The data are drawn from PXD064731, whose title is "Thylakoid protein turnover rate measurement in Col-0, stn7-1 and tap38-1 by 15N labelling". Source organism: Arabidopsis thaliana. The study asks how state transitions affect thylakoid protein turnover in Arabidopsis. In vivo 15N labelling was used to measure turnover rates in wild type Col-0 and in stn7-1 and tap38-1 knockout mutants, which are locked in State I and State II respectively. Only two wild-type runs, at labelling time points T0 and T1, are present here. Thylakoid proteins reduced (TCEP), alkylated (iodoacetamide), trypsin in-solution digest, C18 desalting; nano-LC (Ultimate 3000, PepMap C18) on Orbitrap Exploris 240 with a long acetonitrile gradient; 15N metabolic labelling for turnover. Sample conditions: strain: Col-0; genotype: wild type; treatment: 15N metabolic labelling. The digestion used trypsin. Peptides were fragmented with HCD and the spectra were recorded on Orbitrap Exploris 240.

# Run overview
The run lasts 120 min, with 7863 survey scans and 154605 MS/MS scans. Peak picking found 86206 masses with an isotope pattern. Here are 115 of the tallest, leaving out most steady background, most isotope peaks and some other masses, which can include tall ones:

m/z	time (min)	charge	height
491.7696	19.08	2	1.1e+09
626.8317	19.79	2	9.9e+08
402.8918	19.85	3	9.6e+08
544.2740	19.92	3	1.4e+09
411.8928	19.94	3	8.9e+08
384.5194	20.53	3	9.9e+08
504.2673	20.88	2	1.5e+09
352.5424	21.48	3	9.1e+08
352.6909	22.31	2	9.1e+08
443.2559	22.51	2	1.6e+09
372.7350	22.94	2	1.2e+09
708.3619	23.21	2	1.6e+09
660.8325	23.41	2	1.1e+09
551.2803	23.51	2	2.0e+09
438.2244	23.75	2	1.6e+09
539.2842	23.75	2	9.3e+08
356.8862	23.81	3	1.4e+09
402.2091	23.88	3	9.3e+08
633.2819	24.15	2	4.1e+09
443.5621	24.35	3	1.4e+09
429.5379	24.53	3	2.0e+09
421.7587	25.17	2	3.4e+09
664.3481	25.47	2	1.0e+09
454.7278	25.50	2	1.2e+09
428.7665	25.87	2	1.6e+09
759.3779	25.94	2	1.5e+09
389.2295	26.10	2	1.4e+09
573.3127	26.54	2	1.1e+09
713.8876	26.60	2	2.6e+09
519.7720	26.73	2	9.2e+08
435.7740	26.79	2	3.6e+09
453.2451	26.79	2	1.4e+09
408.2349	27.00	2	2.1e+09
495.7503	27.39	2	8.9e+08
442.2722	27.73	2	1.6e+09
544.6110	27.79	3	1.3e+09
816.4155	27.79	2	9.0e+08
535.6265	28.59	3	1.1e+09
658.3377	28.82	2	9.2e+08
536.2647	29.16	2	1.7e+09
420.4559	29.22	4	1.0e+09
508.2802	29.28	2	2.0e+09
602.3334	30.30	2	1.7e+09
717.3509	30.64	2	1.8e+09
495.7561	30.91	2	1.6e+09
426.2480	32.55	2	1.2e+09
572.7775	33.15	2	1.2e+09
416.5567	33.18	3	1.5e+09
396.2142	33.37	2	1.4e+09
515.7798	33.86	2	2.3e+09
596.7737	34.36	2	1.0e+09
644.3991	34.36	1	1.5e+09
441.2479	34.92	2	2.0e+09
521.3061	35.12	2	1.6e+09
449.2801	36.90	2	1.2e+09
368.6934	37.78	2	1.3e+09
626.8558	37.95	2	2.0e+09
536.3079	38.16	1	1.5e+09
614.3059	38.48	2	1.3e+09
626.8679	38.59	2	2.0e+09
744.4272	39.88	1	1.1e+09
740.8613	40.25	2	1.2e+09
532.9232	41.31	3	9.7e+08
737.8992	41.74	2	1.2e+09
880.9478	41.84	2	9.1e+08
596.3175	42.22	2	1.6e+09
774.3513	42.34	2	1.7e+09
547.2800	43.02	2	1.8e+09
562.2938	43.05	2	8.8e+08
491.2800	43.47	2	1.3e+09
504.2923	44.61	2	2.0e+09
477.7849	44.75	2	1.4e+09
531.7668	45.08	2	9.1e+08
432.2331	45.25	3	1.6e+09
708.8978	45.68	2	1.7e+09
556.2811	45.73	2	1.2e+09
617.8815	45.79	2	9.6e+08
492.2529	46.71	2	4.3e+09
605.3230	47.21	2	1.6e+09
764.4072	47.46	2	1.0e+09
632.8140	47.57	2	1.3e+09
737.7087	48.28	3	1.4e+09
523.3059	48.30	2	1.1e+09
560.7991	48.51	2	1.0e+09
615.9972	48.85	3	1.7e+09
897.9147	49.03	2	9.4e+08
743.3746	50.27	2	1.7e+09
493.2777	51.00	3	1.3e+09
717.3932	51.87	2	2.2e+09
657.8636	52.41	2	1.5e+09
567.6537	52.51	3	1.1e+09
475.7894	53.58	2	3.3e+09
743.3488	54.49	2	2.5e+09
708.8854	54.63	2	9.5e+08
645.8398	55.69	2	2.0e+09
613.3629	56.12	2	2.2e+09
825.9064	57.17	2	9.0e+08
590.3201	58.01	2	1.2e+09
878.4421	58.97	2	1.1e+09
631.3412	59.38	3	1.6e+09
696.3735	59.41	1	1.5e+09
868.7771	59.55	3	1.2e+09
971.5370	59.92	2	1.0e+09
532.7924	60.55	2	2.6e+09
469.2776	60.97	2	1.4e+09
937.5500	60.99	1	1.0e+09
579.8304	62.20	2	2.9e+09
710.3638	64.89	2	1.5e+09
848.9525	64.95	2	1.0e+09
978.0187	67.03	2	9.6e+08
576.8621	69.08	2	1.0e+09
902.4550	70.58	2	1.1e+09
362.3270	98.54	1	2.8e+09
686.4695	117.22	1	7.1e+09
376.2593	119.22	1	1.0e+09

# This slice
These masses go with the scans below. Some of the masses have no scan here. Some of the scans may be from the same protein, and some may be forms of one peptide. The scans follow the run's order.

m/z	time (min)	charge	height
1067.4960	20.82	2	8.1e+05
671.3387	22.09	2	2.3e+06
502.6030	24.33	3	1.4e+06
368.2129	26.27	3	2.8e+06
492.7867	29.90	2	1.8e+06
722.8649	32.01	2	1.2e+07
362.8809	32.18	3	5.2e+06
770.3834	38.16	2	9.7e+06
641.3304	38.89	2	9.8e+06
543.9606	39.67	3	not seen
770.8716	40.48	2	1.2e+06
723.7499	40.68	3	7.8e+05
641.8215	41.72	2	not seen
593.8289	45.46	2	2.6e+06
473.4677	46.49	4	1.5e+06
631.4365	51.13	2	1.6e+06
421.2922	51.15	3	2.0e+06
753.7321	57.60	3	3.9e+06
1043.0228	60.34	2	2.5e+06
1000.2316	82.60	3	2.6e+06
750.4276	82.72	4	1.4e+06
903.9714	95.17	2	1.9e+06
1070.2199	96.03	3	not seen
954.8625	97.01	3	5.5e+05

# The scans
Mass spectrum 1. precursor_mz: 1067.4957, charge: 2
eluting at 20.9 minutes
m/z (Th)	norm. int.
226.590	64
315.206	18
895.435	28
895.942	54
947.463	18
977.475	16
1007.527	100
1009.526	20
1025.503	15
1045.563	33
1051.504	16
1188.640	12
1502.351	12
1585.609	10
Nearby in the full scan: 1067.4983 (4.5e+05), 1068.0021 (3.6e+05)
Matches: unassigned

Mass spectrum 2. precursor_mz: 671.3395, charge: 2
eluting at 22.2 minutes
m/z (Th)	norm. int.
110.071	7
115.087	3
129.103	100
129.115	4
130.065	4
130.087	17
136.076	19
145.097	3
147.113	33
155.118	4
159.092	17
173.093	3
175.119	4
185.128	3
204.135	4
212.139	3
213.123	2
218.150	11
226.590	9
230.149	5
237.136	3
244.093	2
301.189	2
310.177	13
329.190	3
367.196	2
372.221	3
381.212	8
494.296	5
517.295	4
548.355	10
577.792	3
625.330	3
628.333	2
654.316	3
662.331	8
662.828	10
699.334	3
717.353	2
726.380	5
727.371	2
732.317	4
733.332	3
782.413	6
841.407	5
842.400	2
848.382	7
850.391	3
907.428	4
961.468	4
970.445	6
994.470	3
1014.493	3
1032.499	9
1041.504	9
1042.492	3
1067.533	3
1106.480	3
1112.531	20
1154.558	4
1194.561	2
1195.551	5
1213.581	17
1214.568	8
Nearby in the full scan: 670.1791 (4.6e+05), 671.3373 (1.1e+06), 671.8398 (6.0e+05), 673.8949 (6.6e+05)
Matches: {"KTAAEDTMLAYK": 0.65, "KTAAEDTMIAYK": 0.30}
The I/L forms fit the peaks equally well.
Peak assignments for the leading candidate:
  129.103 y1-H2O
  147.113 y1
  1112.531 y10
  136.076 imm(Y)
  130.087 y1-NH3
  1213.581 y11
  310.177 y2
  662.828 parent-NH3 2+
  1041.504 y9
  1032.499 b10
  381.212 y3
  662.331 parent-H2O 2+
  848.382 b8
  970.445 y8
  230.149 b2
  726.380 y6
  494.296 y4
  1195.551 b11
  841.407 y7
  961.468 b9
  625.330 y5
  372.221 b4
  173.093 internal TA
  185.128 internal LA
  145.097 internal TA-CO
  212.139 b2-H2O
  1014.493 b10-H2O
  699.334 b7-H2O
  213.123 b2-NH3
  301.189 b3
  717.353 b7

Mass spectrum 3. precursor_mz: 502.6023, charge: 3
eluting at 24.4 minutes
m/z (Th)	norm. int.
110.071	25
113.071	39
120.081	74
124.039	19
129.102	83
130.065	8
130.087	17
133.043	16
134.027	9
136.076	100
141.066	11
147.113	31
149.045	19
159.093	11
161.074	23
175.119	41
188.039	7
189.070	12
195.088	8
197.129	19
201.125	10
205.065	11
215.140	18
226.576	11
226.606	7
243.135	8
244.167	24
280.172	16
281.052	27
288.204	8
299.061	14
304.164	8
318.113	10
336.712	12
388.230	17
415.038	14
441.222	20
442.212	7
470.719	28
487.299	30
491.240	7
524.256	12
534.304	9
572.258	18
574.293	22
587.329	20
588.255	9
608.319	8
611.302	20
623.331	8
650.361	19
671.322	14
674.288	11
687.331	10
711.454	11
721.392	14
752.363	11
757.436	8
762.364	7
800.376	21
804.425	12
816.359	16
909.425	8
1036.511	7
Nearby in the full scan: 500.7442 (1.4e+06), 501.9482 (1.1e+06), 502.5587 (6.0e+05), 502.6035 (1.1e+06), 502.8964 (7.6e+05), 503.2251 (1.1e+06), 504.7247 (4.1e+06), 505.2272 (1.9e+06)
Matches: {"IEKVEGEAYVNVR": 0.99}
Peak assignments:
  136.076 imm(Y)
  175.119 y1
  487.299 y4
  650.361 y5
  215.140 a2
  388.230 y3
  721.392 y6
  623.331 y11-H2O 2+
  243.135 b2
  1036.511 y9

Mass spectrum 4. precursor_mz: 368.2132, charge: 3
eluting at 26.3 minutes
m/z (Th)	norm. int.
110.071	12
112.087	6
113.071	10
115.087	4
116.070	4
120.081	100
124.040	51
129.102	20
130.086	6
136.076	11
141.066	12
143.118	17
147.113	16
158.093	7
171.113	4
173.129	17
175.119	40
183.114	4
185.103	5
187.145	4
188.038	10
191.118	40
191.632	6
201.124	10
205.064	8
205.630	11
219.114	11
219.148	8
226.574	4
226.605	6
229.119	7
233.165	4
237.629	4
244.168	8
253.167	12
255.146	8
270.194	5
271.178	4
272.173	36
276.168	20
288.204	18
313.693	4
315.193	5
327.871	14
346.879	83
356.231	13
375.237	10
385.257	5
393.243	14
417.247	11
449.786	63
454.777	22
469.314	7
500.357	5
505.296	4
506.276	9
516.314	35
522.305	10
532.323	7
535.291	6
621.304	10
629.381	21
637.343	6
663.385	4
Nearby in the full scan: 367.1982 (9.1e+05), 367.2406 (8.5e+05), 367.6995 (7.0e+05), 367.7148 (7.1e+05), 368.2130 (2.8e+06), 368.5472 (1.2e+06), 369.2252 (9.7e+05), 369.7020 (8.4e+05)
Matches: {"GM(+15.99)IRPFLPR": 0.99}
Peak assignments:
  120.081 imm(F)
  346.879 parent-CH4SO 3+
  449.786 y7 2+
  175.119 y1
  272.173 y2
  629.381 y5
  393.243 y6 2+
  141.066 b2-CH4SO
  255.146 y2-NH3
  205.064 b2
  532.323 y4
  158.093 y1-NH3
  229.119 b4-NH3 2+
  112.087 imm(R-NH3)
  385.257 y3
  315.193 y5 2+
  237.629 b4 2+
Apparently also in the isolation window: KGVAINFVTR, charge 3, m/z 368.89; its peaks: y2 276.168, b4 356.231, y3 375.237, b5 469.314, y4 522.305

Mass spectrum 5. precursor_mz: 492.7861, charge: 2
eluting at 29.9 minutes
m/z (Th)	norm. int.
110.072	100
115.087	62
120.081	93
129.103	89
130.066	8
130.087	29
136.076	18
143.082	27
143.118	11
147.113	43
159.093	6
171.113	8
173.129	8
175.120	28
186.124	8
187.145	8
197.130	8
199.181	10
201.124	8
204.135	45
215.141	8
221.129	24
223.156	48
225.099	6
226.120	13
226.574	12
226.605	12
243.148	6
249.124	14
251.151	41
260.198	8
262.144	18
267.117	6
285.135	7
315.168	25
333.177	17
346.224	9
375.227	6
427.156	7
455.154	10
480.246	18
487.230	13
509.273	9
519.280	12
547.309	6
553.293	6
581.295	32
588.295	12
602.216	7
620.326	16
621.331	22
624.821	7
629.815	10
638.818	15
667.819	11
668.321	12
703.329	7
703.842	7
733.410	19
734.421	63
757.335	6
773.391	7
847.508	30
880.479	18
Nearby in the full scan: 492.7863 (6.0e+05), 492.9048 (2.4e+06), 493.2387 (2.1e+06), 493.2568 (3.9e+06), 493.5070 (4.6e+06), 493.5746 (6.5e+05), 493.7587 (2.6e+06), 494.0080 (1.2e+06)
Matches: {"HLIAEFVR": 0.98}
Peak assignments:
  110.072 imm(H)
  120.081 imm(F)
  734.421 y6
  223.156 a2
  251.151 b2
  847.508 y7
  175.120 y1
  621.331 y5
  346.224 b3-H2O

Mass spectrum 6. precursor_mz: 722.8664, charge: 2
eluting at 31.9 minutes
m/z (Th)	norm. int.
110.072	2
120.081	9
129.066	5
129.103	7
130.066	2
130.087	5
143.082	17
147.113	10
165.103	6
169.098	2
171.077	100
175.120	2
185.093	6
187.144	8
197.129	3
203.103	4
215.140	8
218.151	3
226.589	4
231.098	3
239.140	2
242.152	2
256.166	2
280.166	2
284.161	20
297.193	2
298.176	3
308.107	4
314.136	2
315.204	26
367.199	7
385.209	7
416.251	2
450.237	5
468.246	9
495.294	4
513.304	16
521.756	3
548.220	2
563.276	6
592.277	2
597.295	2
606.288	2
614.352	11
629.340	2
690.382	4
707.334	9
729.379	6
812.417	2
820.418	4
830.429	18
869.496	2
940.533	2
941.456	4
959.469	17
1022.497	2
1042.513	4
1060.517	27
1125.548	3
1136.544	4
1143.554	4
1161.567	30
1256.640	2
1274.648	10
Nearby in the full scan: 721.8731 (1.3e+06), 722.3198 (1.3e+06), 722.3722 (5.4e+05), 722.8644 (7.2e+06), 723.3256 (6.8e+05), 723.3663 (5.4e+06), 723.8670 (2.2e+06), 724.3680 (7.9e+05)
Matches: {"ITTEASAGVETTPAP": 0.90}
Peak assignments:
  1161.567 b12
  1060.517 b11
  284.161 y3
  830.429 b9
  959.469 b10
  468.246 y5-H2O
  215.140 b2
  187.144 a2
  385.209 y4
  367.199 y4-H2O
  1143.554 b12-H2O
  941.456 b10-H2O
  1042.513 b11-H2O
  298.176 b3-H2O
  197.129 b2-H2O
  169.098 y2-H2O
  812.417 b9-H2O
  597.295 y6-H2O

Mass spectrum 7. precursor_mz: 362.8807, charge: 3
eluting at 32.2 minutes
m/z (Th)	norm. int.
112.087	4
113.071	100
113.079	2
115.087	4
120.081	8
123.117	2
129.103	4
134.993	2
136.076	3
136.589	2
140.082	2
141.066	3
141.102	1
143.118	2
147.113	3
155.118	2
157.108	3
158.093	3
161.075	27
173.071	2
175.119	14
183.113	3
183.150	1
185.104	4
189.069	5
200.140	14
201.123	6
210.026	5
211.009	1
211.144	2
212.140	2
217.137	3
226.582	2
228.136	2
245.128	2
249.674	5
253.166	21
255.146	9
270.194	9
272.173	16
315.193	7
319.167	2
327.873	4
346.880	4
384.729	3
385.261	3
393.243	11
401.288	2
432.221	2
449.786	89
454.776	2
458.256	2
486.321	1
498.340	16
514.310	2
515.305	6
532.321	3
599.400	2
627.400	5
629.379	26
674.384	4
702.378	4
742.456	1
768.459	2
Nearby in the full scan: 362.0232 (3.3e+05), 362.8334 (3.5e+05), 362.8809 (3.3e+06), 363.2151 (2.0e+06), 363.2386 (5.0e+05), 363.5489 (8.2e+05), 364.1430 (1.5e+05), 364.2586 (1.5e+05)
Against scan 4, this peptide measures about 16.00 Da lighter. Shared peaks include scan 4's y1, y2, y3, y4, y5, y5 2+, y6 2+ and y7 2+. Moved by the same mass: scan 4's b2 to 189.069.
Matches: {"GMIRPFLPR": 0.99}
Peak assignments:
  449.786 y7 2+
  161.075 a2
  629.379 y5
  272.173 y2
  175.119 y1
  393.243 y6 2+
  255.146 y2-NH3
  270.194 internal IR
  120.081 imm(F)
  315.193 y5 2+
  515.305 y8 2+
  189.069 b2
  112.087 imm(R-NH3)
  702.378 b6
  674.384 a6
  532.321 y4
  384.729 y6-NH3 2+
  385.261 y3
  158.093 y1-NH3
  157.108 y1-H2O
  211.144 internal LP
  136.589 y2 2+
  245.128 internal PF
  458.256 b4
  768.459 y6-NH3
  183.150 internal LP-CO

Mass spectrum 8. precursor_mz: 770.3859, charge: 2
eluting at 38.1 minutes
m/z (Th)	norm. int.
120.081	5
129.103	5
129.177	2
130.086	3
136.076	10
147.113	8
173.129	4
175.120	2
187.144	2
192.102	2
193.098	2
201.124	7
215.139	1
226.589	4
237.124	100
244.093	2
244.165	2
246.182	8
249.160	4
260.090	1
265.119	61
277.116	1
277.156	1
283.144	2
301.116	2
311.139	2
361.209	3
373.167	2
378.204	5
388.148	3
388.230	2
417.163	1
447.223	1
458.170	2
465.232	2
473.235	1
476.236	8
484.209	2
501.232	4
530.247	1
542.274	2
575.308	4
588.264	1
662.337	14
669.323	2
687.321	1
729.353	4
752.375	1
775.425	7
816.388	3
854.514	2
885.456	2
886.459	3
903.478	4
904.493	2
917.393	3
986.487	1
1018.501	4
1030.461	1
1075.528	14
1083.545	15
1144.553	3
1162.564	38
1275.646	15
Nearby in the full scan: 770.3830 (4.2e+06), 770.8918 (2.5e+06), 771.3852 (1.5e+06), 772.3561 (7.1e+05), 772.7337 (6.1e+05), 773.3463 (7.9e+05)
Matches: {"TYISGDQLSVDDVK": 0.99}
Peak assignments:
  237.124 a2
  265.119 b2
  1162.564 y11
  1275.646 y12
  662.337 y6
  1075.528 y10
  136.076 imm(Y)
  476.236 y4
  246.182 y2
  147.113 y1
  775.425 y7
  201.124 internal IS
  129.103 y1-H2O
  378.204 b3
  903.478 y8
  249.160 internal YI-CO
  1018.501 y9
  575.308 y5
  173.129 internal IS-CO
  361.209 y3
  886.459 y8-NH3
  130.086 y1-NH3
  1144.553 y11-H2O
  388.148 internal SGDQ
  244.093 internal DQ
  301.116 internal GDQ
  465.232 b4
  260.090 internal SGD
  417.163 internal SVDD
  277.156 internal YI
  447.223 b4-H2O
Apparently also in the isolation window: YFM(+15.99)PGLSPEDAAAR, charge 2, m/z 770.86; its peaks: y1 175.120, b2 311.139, y4 388.230, y7 729.353, y8 816.388, y10 986.487, y11 1083.545

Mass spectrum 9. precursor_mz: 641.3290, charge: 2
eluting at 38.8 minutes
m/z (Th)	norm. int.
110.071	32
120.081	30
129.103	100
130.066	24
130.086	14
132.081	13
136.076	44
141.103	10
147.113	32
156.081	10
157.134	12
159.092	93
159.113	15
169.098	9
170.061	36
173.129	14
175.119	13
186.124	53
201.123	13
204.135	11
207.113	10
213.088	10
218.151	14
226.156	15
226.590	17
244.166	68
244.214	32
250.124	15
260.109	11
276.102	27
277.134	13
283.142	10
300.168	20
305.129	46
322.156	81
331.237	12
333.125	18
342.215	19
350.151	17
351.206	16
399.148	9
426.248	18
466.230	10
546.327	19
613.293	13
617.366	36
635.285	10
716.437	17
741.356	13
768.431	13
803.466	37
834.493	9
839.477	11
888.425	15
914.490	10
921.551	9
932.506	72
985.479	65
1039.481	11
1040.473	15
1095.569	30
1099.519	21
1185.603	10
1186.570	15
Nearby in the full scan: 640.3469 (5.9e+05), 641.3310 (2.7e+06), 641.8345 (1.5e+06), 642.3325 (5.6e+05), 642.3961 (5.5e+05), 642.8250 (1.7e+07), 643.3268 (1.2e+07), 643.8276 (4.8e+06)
Matches: {"WYESVASQLAK": 0.99}
Peak assignments:
  129.103 y1-H2O
  159.092 imm(W)
  322.156 a2
  932.506 y9
  136.076 imm(Y)
  803.466 y8
  617.366 y6
  147.113 y1
  1095.569 y10
  546.327 y5
  716.437 y7
  350.151 b2
  130.086 y1-NH3
  218.151 y2
  201.123 y2-NH3
  331.237 y3
  914.490 y9-H2O

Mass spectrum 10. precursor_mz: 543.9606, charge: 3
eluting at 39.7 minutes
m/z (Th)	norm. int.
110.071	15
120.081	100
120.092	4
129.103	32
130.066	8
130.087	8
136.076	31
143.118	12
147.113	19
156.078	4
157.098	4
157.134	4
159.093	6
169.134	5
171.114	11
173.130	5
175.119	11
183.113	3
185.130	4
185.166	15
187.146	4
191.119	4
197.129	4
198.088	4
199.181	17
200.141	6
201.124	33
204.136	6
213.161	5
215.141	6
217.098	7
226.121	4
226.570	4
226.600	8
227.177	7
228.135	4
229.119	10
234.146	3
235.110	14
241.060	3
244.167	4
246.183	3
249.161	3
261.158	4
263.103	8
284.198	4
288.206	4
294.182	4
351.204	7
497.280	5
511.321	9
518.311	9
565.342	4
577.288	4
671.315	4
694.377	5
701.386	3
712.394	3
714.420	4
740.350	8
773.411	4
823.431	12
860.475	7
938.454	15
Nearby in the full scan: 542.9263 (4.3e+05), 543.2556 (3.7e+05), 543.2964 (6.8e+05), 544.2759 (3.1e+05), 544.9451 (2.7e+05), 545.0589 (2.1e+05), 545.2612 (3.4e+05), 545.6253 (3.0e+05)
Matches: {"DIDLVMTQAGVSRPK": 0.90}
Peak assignments:
  201.124 a2
  129.103 y1-H2O
  147.113 y1
  229.119 b2
  130.087 y1-NH3
  244.167 y2
  701.386 y13 2+

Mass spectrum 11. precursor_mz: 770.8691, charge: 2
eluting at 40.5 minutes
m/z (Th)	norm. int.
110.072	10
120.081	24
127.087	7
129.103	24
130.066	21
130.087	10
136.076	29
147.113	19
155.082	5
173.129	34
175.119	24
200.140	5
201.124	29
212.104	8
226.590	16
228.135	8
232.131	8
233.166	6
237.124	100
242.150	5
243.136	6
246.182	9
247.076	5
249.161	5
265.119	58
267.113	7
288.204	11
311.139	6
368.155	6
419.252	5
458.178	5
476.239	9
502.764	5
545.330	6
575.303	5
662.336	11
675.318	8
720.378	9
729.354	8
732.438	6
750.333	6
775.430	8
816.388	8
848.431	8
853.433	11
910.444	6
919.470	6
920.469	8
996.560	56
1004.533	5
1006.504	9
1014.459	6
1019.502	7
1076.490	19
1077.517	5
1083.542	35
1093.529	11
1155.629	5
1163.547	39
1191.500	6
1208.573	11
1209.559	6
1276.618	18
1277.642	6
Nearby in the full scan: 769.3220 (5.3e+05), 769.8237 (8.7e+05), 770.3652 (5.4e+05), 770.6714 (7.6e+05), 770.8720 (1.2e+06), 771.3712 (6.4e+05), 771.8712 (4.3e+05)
Relative to scan 8, the neutral mass is about 0.97 Da heavier. Shared peaks include that scan's b2, y1, y2, y4, y5, y6 and y7. Shifted by that mass: that scan's y10 to 1076.490, y11 to 1163.547, y12 to 1276.618.
Matches: {"TYISGDQ(+0.98)LSVDDVK": 0.95}
Peak assignments:
  237.124 a2
  265.119 b2
  1163.547 y11
  136.076 imm(Y)
  129.103 y1-H2O
  147.113 y1
  1076.490 y10
  1276.618 y12
  662.336 y6
  130.087 y1-NH3
  246.182 y2
  476.239 y4
  775.430 y7
  1019.502 y9
  575.303 y5

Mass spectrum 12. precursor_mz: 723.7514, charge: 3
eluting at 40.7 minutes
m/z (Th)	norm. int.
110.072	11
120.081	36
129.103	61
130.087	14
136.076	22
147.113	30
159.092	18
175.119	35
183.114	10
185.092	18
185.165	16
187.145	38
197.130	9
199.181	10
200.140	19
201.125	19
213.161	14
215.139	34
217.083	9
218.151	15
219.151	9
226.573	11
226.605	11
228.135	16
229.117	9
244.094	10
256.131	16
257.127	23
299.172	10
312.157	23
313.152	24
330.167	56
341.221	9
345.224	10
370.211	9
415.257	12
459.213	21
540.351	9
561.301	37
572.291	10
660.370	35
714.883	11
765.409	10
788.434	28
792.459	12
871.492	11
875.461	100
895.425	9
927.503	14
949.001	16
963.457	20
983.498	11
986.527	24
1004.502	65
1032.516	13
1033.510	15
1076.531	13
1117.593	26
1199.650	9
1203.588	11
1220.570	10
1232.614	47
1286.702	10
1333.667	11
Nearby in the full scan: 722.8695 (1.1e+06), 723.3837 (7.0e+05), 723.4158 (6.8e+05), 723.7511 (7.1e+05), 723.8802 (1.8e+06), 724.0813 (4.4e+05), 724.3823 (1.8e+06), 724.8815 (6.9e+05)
Matches: {"KANILVTAASGGVGHYAVQLAK selected as M+1": 0.98}
Peak assignments:
  129.103 y1-H2O
  147.113 y1
  986.527 y9
  136.076 imm(Y)
  201.125 y2-NH3
  200.140 b2
  218.151 y2
  130.087 y1-NH3
  792.459 y7
  714.883 y15 2+
  110.072 imm(H)
  871.492 y18 2+
  765.409 y16 2+
  1286.702 y13
  183.114 b2-NH3
  540.351 b5
  1199.650 y12

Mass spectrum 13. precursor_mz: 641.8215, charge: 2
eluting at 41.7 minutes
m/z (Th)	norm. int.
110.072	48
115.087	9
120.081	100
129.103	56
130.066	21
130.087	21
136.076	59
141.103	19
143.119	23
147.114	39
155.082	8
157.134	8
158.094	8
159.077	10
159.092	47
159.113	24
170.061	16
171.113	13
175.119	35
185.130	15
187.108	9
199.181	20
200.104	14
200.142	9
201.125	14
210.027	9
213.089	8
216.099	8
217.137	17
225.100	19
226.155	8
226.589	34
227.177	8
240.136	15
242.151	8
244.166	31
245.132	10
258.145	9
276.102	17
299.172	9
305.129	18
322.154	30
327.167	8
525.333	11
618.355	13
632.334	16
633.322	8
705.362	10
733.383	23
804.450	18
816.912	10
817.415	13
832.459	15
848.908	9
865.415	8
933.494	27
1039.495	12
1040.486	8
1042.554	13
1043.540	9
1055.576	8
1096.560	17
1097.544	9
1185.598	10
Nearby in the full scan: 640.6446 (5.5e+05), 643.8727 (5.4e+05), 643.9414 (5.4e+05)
Against scan 9, this peptide measures about 0.99 Da heavier. Shared peaks include scan 9's y1. Shifted by that mass: scan 9's y6 to 618.355, y8 to 804.450, y9 to 933.494, y10 to 1096.560.
Matches: {"WYESVASQ(+0.98)LAK": 0.95}
Peak assignments:
  136.076 imm(Y)
  129.103 y1-H2O
  159.092 imm(W)
  147.114 y1
  322.154 a2
  933.494 y9
  130.087 y1-NH3
  804.450 y8
  1096.560 y10
  240.136 internal SVA-H2O
  201.125 y2-NH3
  618.355 y6
  258.145 internal SVA
  200.142 y2-H2O

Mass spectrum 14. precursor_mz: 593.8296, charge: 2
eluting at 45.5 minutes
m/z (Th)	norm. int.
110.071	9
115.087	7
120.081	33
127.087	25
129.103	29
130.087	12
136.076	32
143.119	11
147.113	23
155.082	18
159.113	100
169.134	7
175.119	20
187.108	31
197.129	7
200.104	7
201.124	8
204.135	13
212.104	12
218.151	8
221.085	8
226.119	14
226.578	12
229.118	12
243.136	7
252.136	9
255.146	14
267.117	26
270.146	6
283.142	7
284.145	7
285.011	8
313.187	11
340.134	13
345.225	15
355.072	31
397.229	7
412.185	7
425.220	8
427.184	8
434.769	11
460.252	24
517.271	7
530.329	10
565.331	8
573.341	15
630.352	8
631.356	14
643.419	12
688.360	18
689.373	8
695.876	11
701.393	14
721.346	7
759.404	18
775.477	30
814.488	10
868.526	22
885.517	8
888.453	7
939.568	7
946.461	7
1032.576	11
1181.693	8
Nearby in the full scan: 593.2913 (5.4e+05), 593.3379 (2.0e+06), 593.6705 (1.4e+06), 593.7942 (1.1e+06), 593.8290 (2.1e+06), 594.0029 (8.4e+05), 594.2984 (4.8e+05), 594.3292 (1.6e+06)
Matches: {"GPGAEPLTFLGK": 0.99}
Peak assignments:
  120.081 imm(F)
  187.108 y2-NH3
  775.477 y7
  129.103 y1-H2O
  127.087 a2
  147.113 y1
  155.082 b2
  255.146 a4
  226.119 internal PGA
  204.135 y2
  130.087 y1-NH3
  212.104 b3
  1032.576 y10
  565.331 y5
  283.142 b4
  412.185 b5

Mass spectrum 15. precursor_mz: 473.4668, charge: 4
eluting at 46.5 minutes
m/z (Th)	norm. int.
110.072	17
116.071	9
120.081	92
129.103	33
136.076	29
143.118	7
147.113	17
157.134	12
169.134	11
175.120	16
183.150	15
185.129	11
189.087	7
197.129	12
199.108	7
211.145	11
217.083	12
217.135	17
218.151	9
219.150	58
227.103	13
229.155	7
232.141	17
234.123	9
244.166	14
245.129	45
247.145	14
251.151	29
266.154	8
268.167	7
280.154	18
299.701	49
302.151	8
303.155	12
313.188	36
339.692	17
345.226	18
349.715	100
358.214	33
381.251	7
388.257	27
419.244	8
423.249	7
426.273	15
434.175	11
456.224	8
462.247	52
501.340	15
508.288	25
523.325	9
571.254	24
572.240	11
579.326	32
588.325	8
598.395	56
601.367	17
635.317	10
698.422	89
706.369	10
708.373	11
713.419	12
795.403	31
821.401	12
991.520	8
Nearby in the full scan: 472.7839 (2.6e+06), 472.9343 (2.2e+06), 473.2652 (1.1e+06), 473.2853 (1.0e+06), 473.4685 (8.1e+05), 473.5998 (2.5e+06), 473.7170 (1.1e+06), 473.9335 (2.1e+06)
Matches: {"DHSFHNEFEISEMLR": 0.90}
Peak assignments:
  120.081 imm(F)
  110.072 imm(H)
  175.120 y1
  434.175 b7 2+
  635.317 y5
  419.244 y3
Apparently also in the isolation window: LHPGGPFDPLGLAK, charge 3, m/z 473.60; its peaks: y1 147.113, y2 218.151, b2 251.151, y4 388.257, b5 462.247, y5 501.340, y6 598.395, b7 706.369, y7 713.419

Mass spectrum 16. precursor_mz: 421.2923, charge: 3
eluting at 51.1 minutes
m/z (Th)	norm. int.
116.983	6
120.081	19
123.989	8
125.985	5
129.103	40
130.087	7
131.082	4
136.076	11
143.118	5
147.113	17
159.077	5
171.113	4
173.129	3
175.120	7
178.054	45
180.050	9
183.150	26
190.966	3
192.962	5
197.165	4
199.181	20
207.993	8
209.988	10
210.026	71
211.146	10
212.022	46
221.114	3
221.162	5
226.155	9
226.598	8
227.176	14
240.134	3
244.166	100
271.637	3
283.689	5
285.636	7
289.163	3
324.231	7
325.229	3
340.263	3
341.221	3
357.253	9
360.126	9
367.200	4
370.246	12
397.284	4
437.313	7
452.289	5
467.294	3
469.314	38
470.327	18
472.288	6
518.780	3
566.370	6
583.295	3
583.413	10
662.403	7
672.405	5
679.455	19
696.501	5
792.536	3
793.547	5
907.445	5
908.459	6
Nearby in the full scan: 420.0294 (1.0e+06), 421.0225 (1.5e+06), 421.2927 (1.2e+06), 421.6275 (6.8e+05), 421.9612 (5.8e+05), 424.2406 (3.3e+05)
Matches: {"KQLVPLLLIPK": 0.99}
Peak assignments:
  244.166 y2
  129.103 y1-H2O
  469.314 b4
  679.455 b6
  120.081 b2-H2O 2+
  470.327 y4
  147.113 y1
  370.246 b3
  583.413 y5
  226.155 b4-H2O 2+
  357.253 y3
  437.313 internal PLLL
  324.231 internal PLL
  130.087 y1-NH3
  566.370 b5
  793.547 y7
  283.689 b5 2+
  696.501 y6
  452.289 b4-NH3
  397.284 y7 2+
  792.536 b7
  240.134 b2-NH3
  340.263 internal LLL
  341.221 internal QLV

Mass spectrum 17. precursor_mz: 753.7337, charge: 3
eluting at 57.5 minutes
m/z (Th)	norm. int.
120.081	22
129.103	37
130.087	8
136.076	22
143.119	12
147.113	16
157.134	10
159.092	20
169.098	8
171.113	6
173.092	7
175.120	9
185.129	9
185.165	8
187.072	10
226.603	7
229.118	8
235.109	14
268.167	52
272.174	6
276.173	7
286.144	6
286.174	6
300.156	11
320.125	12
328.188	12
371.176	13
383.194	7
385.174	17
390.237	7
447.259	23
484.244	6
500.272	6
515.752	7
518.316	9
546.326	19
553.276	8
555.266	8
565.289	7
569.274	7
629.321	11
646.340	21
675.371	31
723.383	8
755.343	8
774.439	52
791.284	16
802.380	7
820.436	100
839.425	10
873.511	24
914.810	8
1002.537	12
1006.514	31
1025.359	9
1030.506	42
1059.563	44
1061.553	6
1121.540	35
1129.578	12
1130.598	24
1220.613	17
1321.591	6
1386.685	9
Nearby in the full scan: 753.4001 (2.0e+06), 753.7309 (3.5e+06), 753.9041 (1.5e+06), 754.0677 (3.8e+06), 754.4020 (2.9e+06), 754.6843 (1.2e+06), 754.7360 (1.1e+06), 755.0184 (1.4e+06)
Matches: {"KFPC(+57.02)IPATDVAGEVVEVGSGVK": 0.99}
Peak assignments:
  774.439 y8
  1059.563 y11
  1030.506 b9
  129.103 y1-H2O
  675.371 y7
  1130.598 y12
  873.511 y9
  447.259 y5
  120.081 imm(F)
  646.340 b5
  546.326 y6
  385.174 internal PATD
  147.113 y1
  371.176 internal PC(+57.02)I
  1129.578 b10
  328.188 internal EVV
  1002.537 y10
  629.321 b12 2+
  1386.685 b13
  723.383 y15 2+
  130.087 y1-NH3
  565.289 b10 2+
  390.237 y4
  515.752 b9 2+
  276.173 b2
  484.244 internal PATDV
  286.174 y3-NH3

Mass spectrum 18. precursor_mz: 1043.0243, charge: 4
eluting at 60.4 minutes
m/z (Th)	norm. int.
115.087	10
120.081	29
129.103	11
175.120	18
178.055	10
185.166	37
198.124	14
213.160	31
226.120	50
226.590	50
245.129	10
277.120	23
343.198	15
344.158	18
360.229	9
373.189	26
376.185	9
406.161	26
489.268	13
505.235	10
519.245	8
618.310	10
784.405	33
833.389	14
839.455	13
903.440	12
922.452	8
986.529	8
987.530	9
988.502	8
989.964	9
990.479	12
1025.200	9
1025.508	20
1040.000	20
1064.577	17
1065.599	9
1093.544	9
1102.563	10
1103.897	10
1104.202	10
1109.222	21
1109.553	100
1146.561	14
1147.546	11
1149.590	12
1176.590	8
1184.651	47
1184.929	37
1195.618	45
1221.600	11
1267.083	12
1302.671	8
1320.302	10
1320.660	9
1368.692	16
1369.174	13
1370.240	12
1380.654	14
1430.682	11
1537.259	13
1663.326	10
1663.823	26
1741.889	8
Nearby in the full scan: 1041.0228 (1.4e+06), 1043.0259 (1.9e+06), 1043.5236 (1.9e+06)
Matches: {"IVFEEPQPGVTIVN(+0.98)LTHTDVPEEDRYGNATVVENTER": 0.30, "IVFEEPQPGVTIVNLTHTDVPEEDRYGN(+0.98)ATVVENTER": 0.20, "IVFEEPQPGVTIVNLTHTDVPEEDRYGNATVVENTER selected as M+1": 0.05}
Peak assignments for the leading candidate:
  1109.553 y30 3+
  185.166 a2
  213.160 b2
  120.081 imm(F)
  1663.823 y30 2+
  406.161 internal FEE
  344.158 internal GNAT
  175.120 y1
  1380.654 y24 2+
  489.268 b4
  1537.259 y27 2+
  1147.546 y20 2+
  505.235 internal VFEE
  618.310 b5
  360.229 b3
  989.964 y17 2+
  922.452 b8-H2O
  519.245 y4

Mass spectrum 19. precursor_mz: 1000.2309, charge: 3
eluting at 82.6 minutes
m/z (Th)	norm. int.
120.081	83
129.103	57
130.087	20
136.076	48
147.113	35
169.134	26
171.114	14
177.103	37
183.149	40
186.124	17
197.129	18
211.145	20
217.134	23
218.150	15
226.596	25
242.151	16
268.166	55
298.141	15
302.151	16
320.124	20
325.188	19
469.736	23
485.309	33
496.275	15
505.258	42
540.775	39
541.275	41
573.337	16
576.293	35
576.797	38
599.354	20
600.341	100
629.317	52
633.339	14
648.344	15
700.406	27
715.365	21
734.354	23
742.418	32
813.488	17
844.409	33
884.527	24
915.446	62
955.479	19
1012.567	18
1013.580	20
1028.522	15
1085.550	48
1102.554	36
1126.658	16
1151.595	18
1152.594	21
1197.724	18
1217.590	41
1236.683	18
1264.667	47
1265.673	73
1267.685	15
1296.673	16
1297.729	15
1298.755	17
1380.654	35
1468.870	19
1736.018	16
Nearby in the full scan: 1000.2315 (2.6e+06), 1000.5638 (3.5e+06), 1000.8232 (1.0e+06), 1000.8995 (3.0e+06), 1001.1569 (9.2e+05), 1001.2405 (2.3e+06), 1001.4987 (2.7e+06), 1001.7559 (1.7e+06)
Matches: {"RPQEVGAAEAAALPVAGLTALQALTNPAGLK": 0.90}
Peak assignments:
  1265.673 b13 13C
  129.103 y1-H2O
  268.166 internal PVA
  1264.667 b13
  505.258 b10 2+
  541.275 b11 2+ 13C
  540.775 b11 2+
  576.797 b12 2+ 13C
  147.113 y1
  576.293 b12 2+
  485.309 y5
  700.406 y7
  884.527 y9
  469.736 b9 2+
  1152.594 b12 13C
  599.354 y6
  130.087 y1-NH3
  325.188 internal PVAG
  1151.595 b12
  1012.567 y10
  813.488 y8
  242.151 internal AGL
  1297.729 y13

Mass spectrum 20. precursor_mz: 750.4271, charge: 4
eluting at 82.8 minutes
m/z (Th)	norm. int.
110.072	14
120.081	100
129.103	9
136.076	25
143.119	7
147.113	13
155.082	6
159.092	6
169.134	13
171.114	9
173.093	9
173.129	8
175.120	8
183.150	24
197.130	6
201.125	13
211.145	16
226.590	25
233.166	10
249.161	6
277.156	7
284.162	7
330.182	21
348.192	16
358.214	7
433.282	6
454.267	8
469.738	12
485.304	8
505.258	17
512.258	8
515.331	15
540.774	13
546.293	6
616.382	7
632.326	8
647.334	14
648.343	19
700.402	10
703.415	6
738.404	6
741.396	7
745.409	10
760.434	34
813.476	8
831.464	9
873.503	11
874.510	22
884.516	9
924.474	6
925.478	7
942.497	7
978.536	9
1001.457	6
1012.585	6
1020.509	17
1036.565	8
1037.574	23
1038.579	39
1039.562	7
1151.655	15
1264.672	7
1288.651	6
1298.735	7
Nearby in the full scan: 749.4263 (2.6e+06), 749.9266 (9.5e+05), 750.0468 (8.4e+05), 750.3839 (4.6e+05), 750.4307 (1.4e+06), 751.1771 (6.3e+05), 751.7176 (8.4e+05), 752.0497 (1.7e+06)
Same neutral mass as scan 19, at another charge and at about the same time. The peaks in common include that scan's b11 2+, b13, y1, y5, y7, y8, y9 and y10.
Matches: {"RPQEVGAAEAAALPVAGLTALQALTNPAGLK": 0.90}
Peak assignments:
  505.258 b10 2+
  540.774 b11 2+
  147.113 y1
  469.738 b9 2+
  700.402 y7
  884.516 y9
  129.103 y1-H2O
  485.304 y5
  813.476 y8
  1264.672 b13
  1012.585 y10
  738.404 b7
Apparently also in the isolation window: LSFLYLITGNLDK, charge 2, m/z 748.92; its peaks: b2 201.125, b3 348.192, y6 647.334, y8 873.503, y9 1036.565

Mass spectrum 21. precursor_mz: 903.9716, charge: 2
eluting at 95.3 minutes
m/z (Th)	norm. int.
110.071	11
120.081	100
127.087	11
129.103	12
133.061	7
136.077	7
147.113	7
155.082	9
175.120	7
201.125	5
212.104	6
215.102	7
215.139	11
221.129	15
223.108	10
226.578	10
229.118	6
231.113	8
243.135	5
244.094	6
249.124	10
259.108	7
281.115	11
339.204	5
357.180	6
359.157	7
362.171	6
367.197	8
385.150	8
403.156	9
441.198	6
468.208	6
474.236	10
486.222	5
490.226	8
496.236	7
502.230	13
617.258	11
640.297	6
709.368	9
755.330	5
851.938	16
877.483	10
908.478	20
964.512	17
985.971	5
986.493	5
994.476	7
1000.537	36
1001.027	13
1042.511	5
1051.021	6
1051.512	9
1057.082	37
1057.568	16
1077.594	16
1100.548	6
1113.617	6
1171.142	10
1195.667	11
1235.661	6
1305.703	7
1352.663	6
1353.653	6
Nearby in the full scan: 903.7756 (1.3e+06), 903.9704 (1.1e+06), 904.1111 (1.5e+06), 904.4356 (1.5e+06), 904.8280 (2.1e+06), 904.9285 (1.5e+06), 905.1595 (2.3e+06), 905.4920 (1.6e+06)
Matches: {"(-17.03)-QFSGVDILSGEGNLFIK": 0.99}
Peak assignments:
  120.081 imm(F)
  964.512 y9
  1077.594 y10
  502.230 b5
  129.103 y1-H2O
  617.258 b6
  474.236 a5
  877.483 y8
  403.156 b4
  385.150 b4-H2O
  231.113 a2
  147.113 y1
  359.157 internal SGVD
  1305.703 y12
  259.108 b2
  244.094 internal GEG

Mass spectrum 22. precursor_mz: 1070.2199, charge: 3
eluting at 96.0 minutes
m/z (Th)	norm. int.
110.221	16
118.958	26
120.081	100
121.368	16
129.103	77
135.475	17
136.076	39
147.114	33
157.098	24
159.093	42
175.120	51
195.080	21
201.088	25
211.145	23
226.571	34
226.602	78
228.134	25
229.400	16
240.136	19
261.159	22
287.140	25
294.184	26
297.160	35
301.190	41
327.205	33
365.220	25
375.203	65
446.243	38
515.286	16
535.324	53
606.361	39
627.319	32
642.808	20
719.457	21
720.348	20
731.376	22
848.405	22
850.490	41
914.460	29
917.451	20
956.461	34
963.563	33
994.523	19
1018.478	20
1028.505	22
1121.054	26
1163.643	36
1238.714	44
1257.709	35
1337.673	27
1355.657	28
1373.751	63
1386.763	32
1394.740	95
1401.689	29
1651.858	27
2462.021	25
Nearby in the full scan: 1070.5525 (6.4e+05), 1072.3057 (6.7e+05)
Matches: {"LFNAPLEESETAVGVGTVGSSEAIMLAGLAFK": 0.99}
Peak assignments:
  120.081 imm(F)
  1394.740 y14
  129.103 y1-H2O
  375.203 b3
  535.324 y5
  850.490 y8
  606.361 y6
  446.243 b4
  1163.643 y11
  147.114 y1
  963.563 y9
  327.205 internal AVGV
  1401.689 b13
  914.460 b8
  1651.858 y17
  294.184 y2
  365.220 y3
  228.134 internal AVG
  261.159 b2
  719.457 y7

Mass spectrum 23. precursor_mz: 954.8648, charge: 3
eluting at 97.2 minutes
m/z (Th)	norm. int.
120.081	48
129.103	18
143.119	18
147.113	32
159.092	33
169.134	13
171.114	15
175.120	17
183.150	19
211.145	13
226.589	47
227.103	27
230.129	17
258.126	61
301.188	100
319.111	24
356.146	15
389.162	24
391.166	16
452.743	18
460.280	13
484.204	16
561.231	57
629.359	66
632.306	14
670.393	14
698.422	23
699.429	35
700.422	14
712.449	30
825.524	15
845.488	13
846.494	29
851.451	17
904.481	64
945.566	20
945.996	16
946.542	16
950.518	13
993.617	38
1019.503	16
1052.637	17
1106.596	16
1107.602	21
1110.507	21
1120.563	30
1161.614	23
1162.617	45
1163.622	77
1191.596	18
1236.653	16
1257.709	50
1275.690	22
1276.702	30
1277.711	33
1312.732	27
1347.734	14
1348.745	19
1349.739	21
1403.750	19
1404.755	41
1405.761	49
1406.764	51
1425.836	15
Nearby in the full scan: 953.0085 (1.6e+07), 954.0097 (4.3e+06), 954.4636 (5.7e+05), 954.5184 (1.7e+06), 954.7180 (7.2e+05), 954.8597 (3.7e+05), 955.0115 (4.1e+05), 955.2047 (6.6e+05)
Matches: {"LPLPPPPPIAPEEQEPPIVTLDDLFK": 0.90}
Peak assignments:
  629.359 y11 2+
  1257.709 y11
  120.081 imm(F)
  993.617 b10
  147.113 y1
  712.449 b7
  1349.739 b13 13C
  183.150 a2
  1348.745 b13
  129.103 y1-H2O
  851.451 y7
  950.518 y8
  211.145 b2

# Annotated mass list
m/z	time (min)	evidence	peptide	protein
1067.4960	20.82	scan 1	unassigned	-
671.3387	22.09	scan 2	KTAAEDTMLAYK (I or L uncertain)	GRF6 (or a close relative)
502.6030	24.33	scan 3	IEKVEGEAYVNVR	MEC18.18
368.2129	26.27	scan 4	GM(+15.99)IRPFLPR	CEQORH
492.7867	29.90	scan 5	HLIAEFVR	SAP domain-containing protein (A0A178V0X9)
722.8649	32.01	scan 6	ITTEASAGVETTPAP	SAP domain-containing protein (A0A178V0X9)
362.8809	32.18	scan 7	GMIRPFLPR	CEQORH
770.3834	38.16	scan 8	TYISGDQLSVDDVK	At5g19510 (or a close relative)
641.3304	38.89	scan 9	WYESVASQLAK	At5g19510
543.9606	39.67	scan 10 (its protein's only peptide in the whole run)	DIDLVMTQAGVSRPK	At4g10480 (rests on one peptide)
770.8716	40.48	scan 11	TYISGDQ(+0.98)LSVDDVK	At5g19510 (or a close relative)
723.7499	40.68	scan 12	KANILVTAASGGVGHYAVQLAK selected as M+1	CEQORH
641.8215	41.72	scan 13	WYESVASQ(+0.98)LAK	At5g19510
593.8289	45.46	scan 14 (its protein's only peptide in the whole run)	GPGAEPLTFLGK	At4g13720 (rests on one peptide)
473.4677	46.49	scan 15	DHSFHNEFEISEMLR	GAD2
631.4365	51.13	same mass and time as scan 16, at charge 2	KQLVPLLLIPK	CEQORH
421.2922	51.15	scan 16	KQLVPLLLIPK	CEQORH
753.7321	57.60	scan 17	KFPC(+57.02)IPATDVAGEVVEVGSGVK	CEQORH
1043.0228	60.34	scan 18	IVFEEPQPGVTIVN(+0.98)LTHTDVPEEDRYGNATVVENTER (only a guess)	MEC18.18, if the peptide is right
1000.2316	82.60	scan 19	RPQEVGAAEAAALPVAGLTALQALTNPAGLK	CEQORH
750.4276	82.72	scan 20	RPQEVGAAEAAALPVAGLTALQALTNPAGLK	CEQORH
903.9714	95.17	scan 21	(-17.03)-QFSGVDILSGEGNLFIK	MEC18.18
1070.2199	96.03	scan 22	LFNAPLEESETAVGVGTVGSSEAIMLAGLAFK	GAD2
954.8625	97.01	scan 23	LPLPPPPPIAPEEQEPPIVTLDDLFK	SAP domain-containing protein (A0A178V0X9)

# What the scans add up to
- Scans 3 and 21: 2 peptides of Aha1 domain-containing protein (MEC18.18, Q9LHL7). These scans cover residues 43-59 and 63-75 of its 360 residues. Scan 18 may belong here too.
- Scans 4, 7, 12, 16, 17, 19 and 20: 5 peptides of Chloroplast envelope quinone oxidoreductase homolog (CEQORH, Q9SV68). These scans cover residues 55-85, 119-149, 156-177 and 270-280 of its 329 residues.
- Scans 5, 6 and 23: 3 peptides of SAP domain-containing protein (AXX17_At4g45060, A0A178V0X9). These scans cover residues 116-130, 524-531 and 582-607 of its 635 residues.
- Scans 8, 9, 11 and 13: 2 peptides of Elongation factor 1-beta 2 (At5g19510, Q9SCX3). These scans cover residues 25-38 and 57-67 of its 224 residues. 1 of the peptides could also come from a close relative.
- Scans 15 and 22: 2 peptides of Glutamate decarboxylase 2 (GAD2, Q42472). These scans cover residues 106-137 and 381-395 of its 494 residues.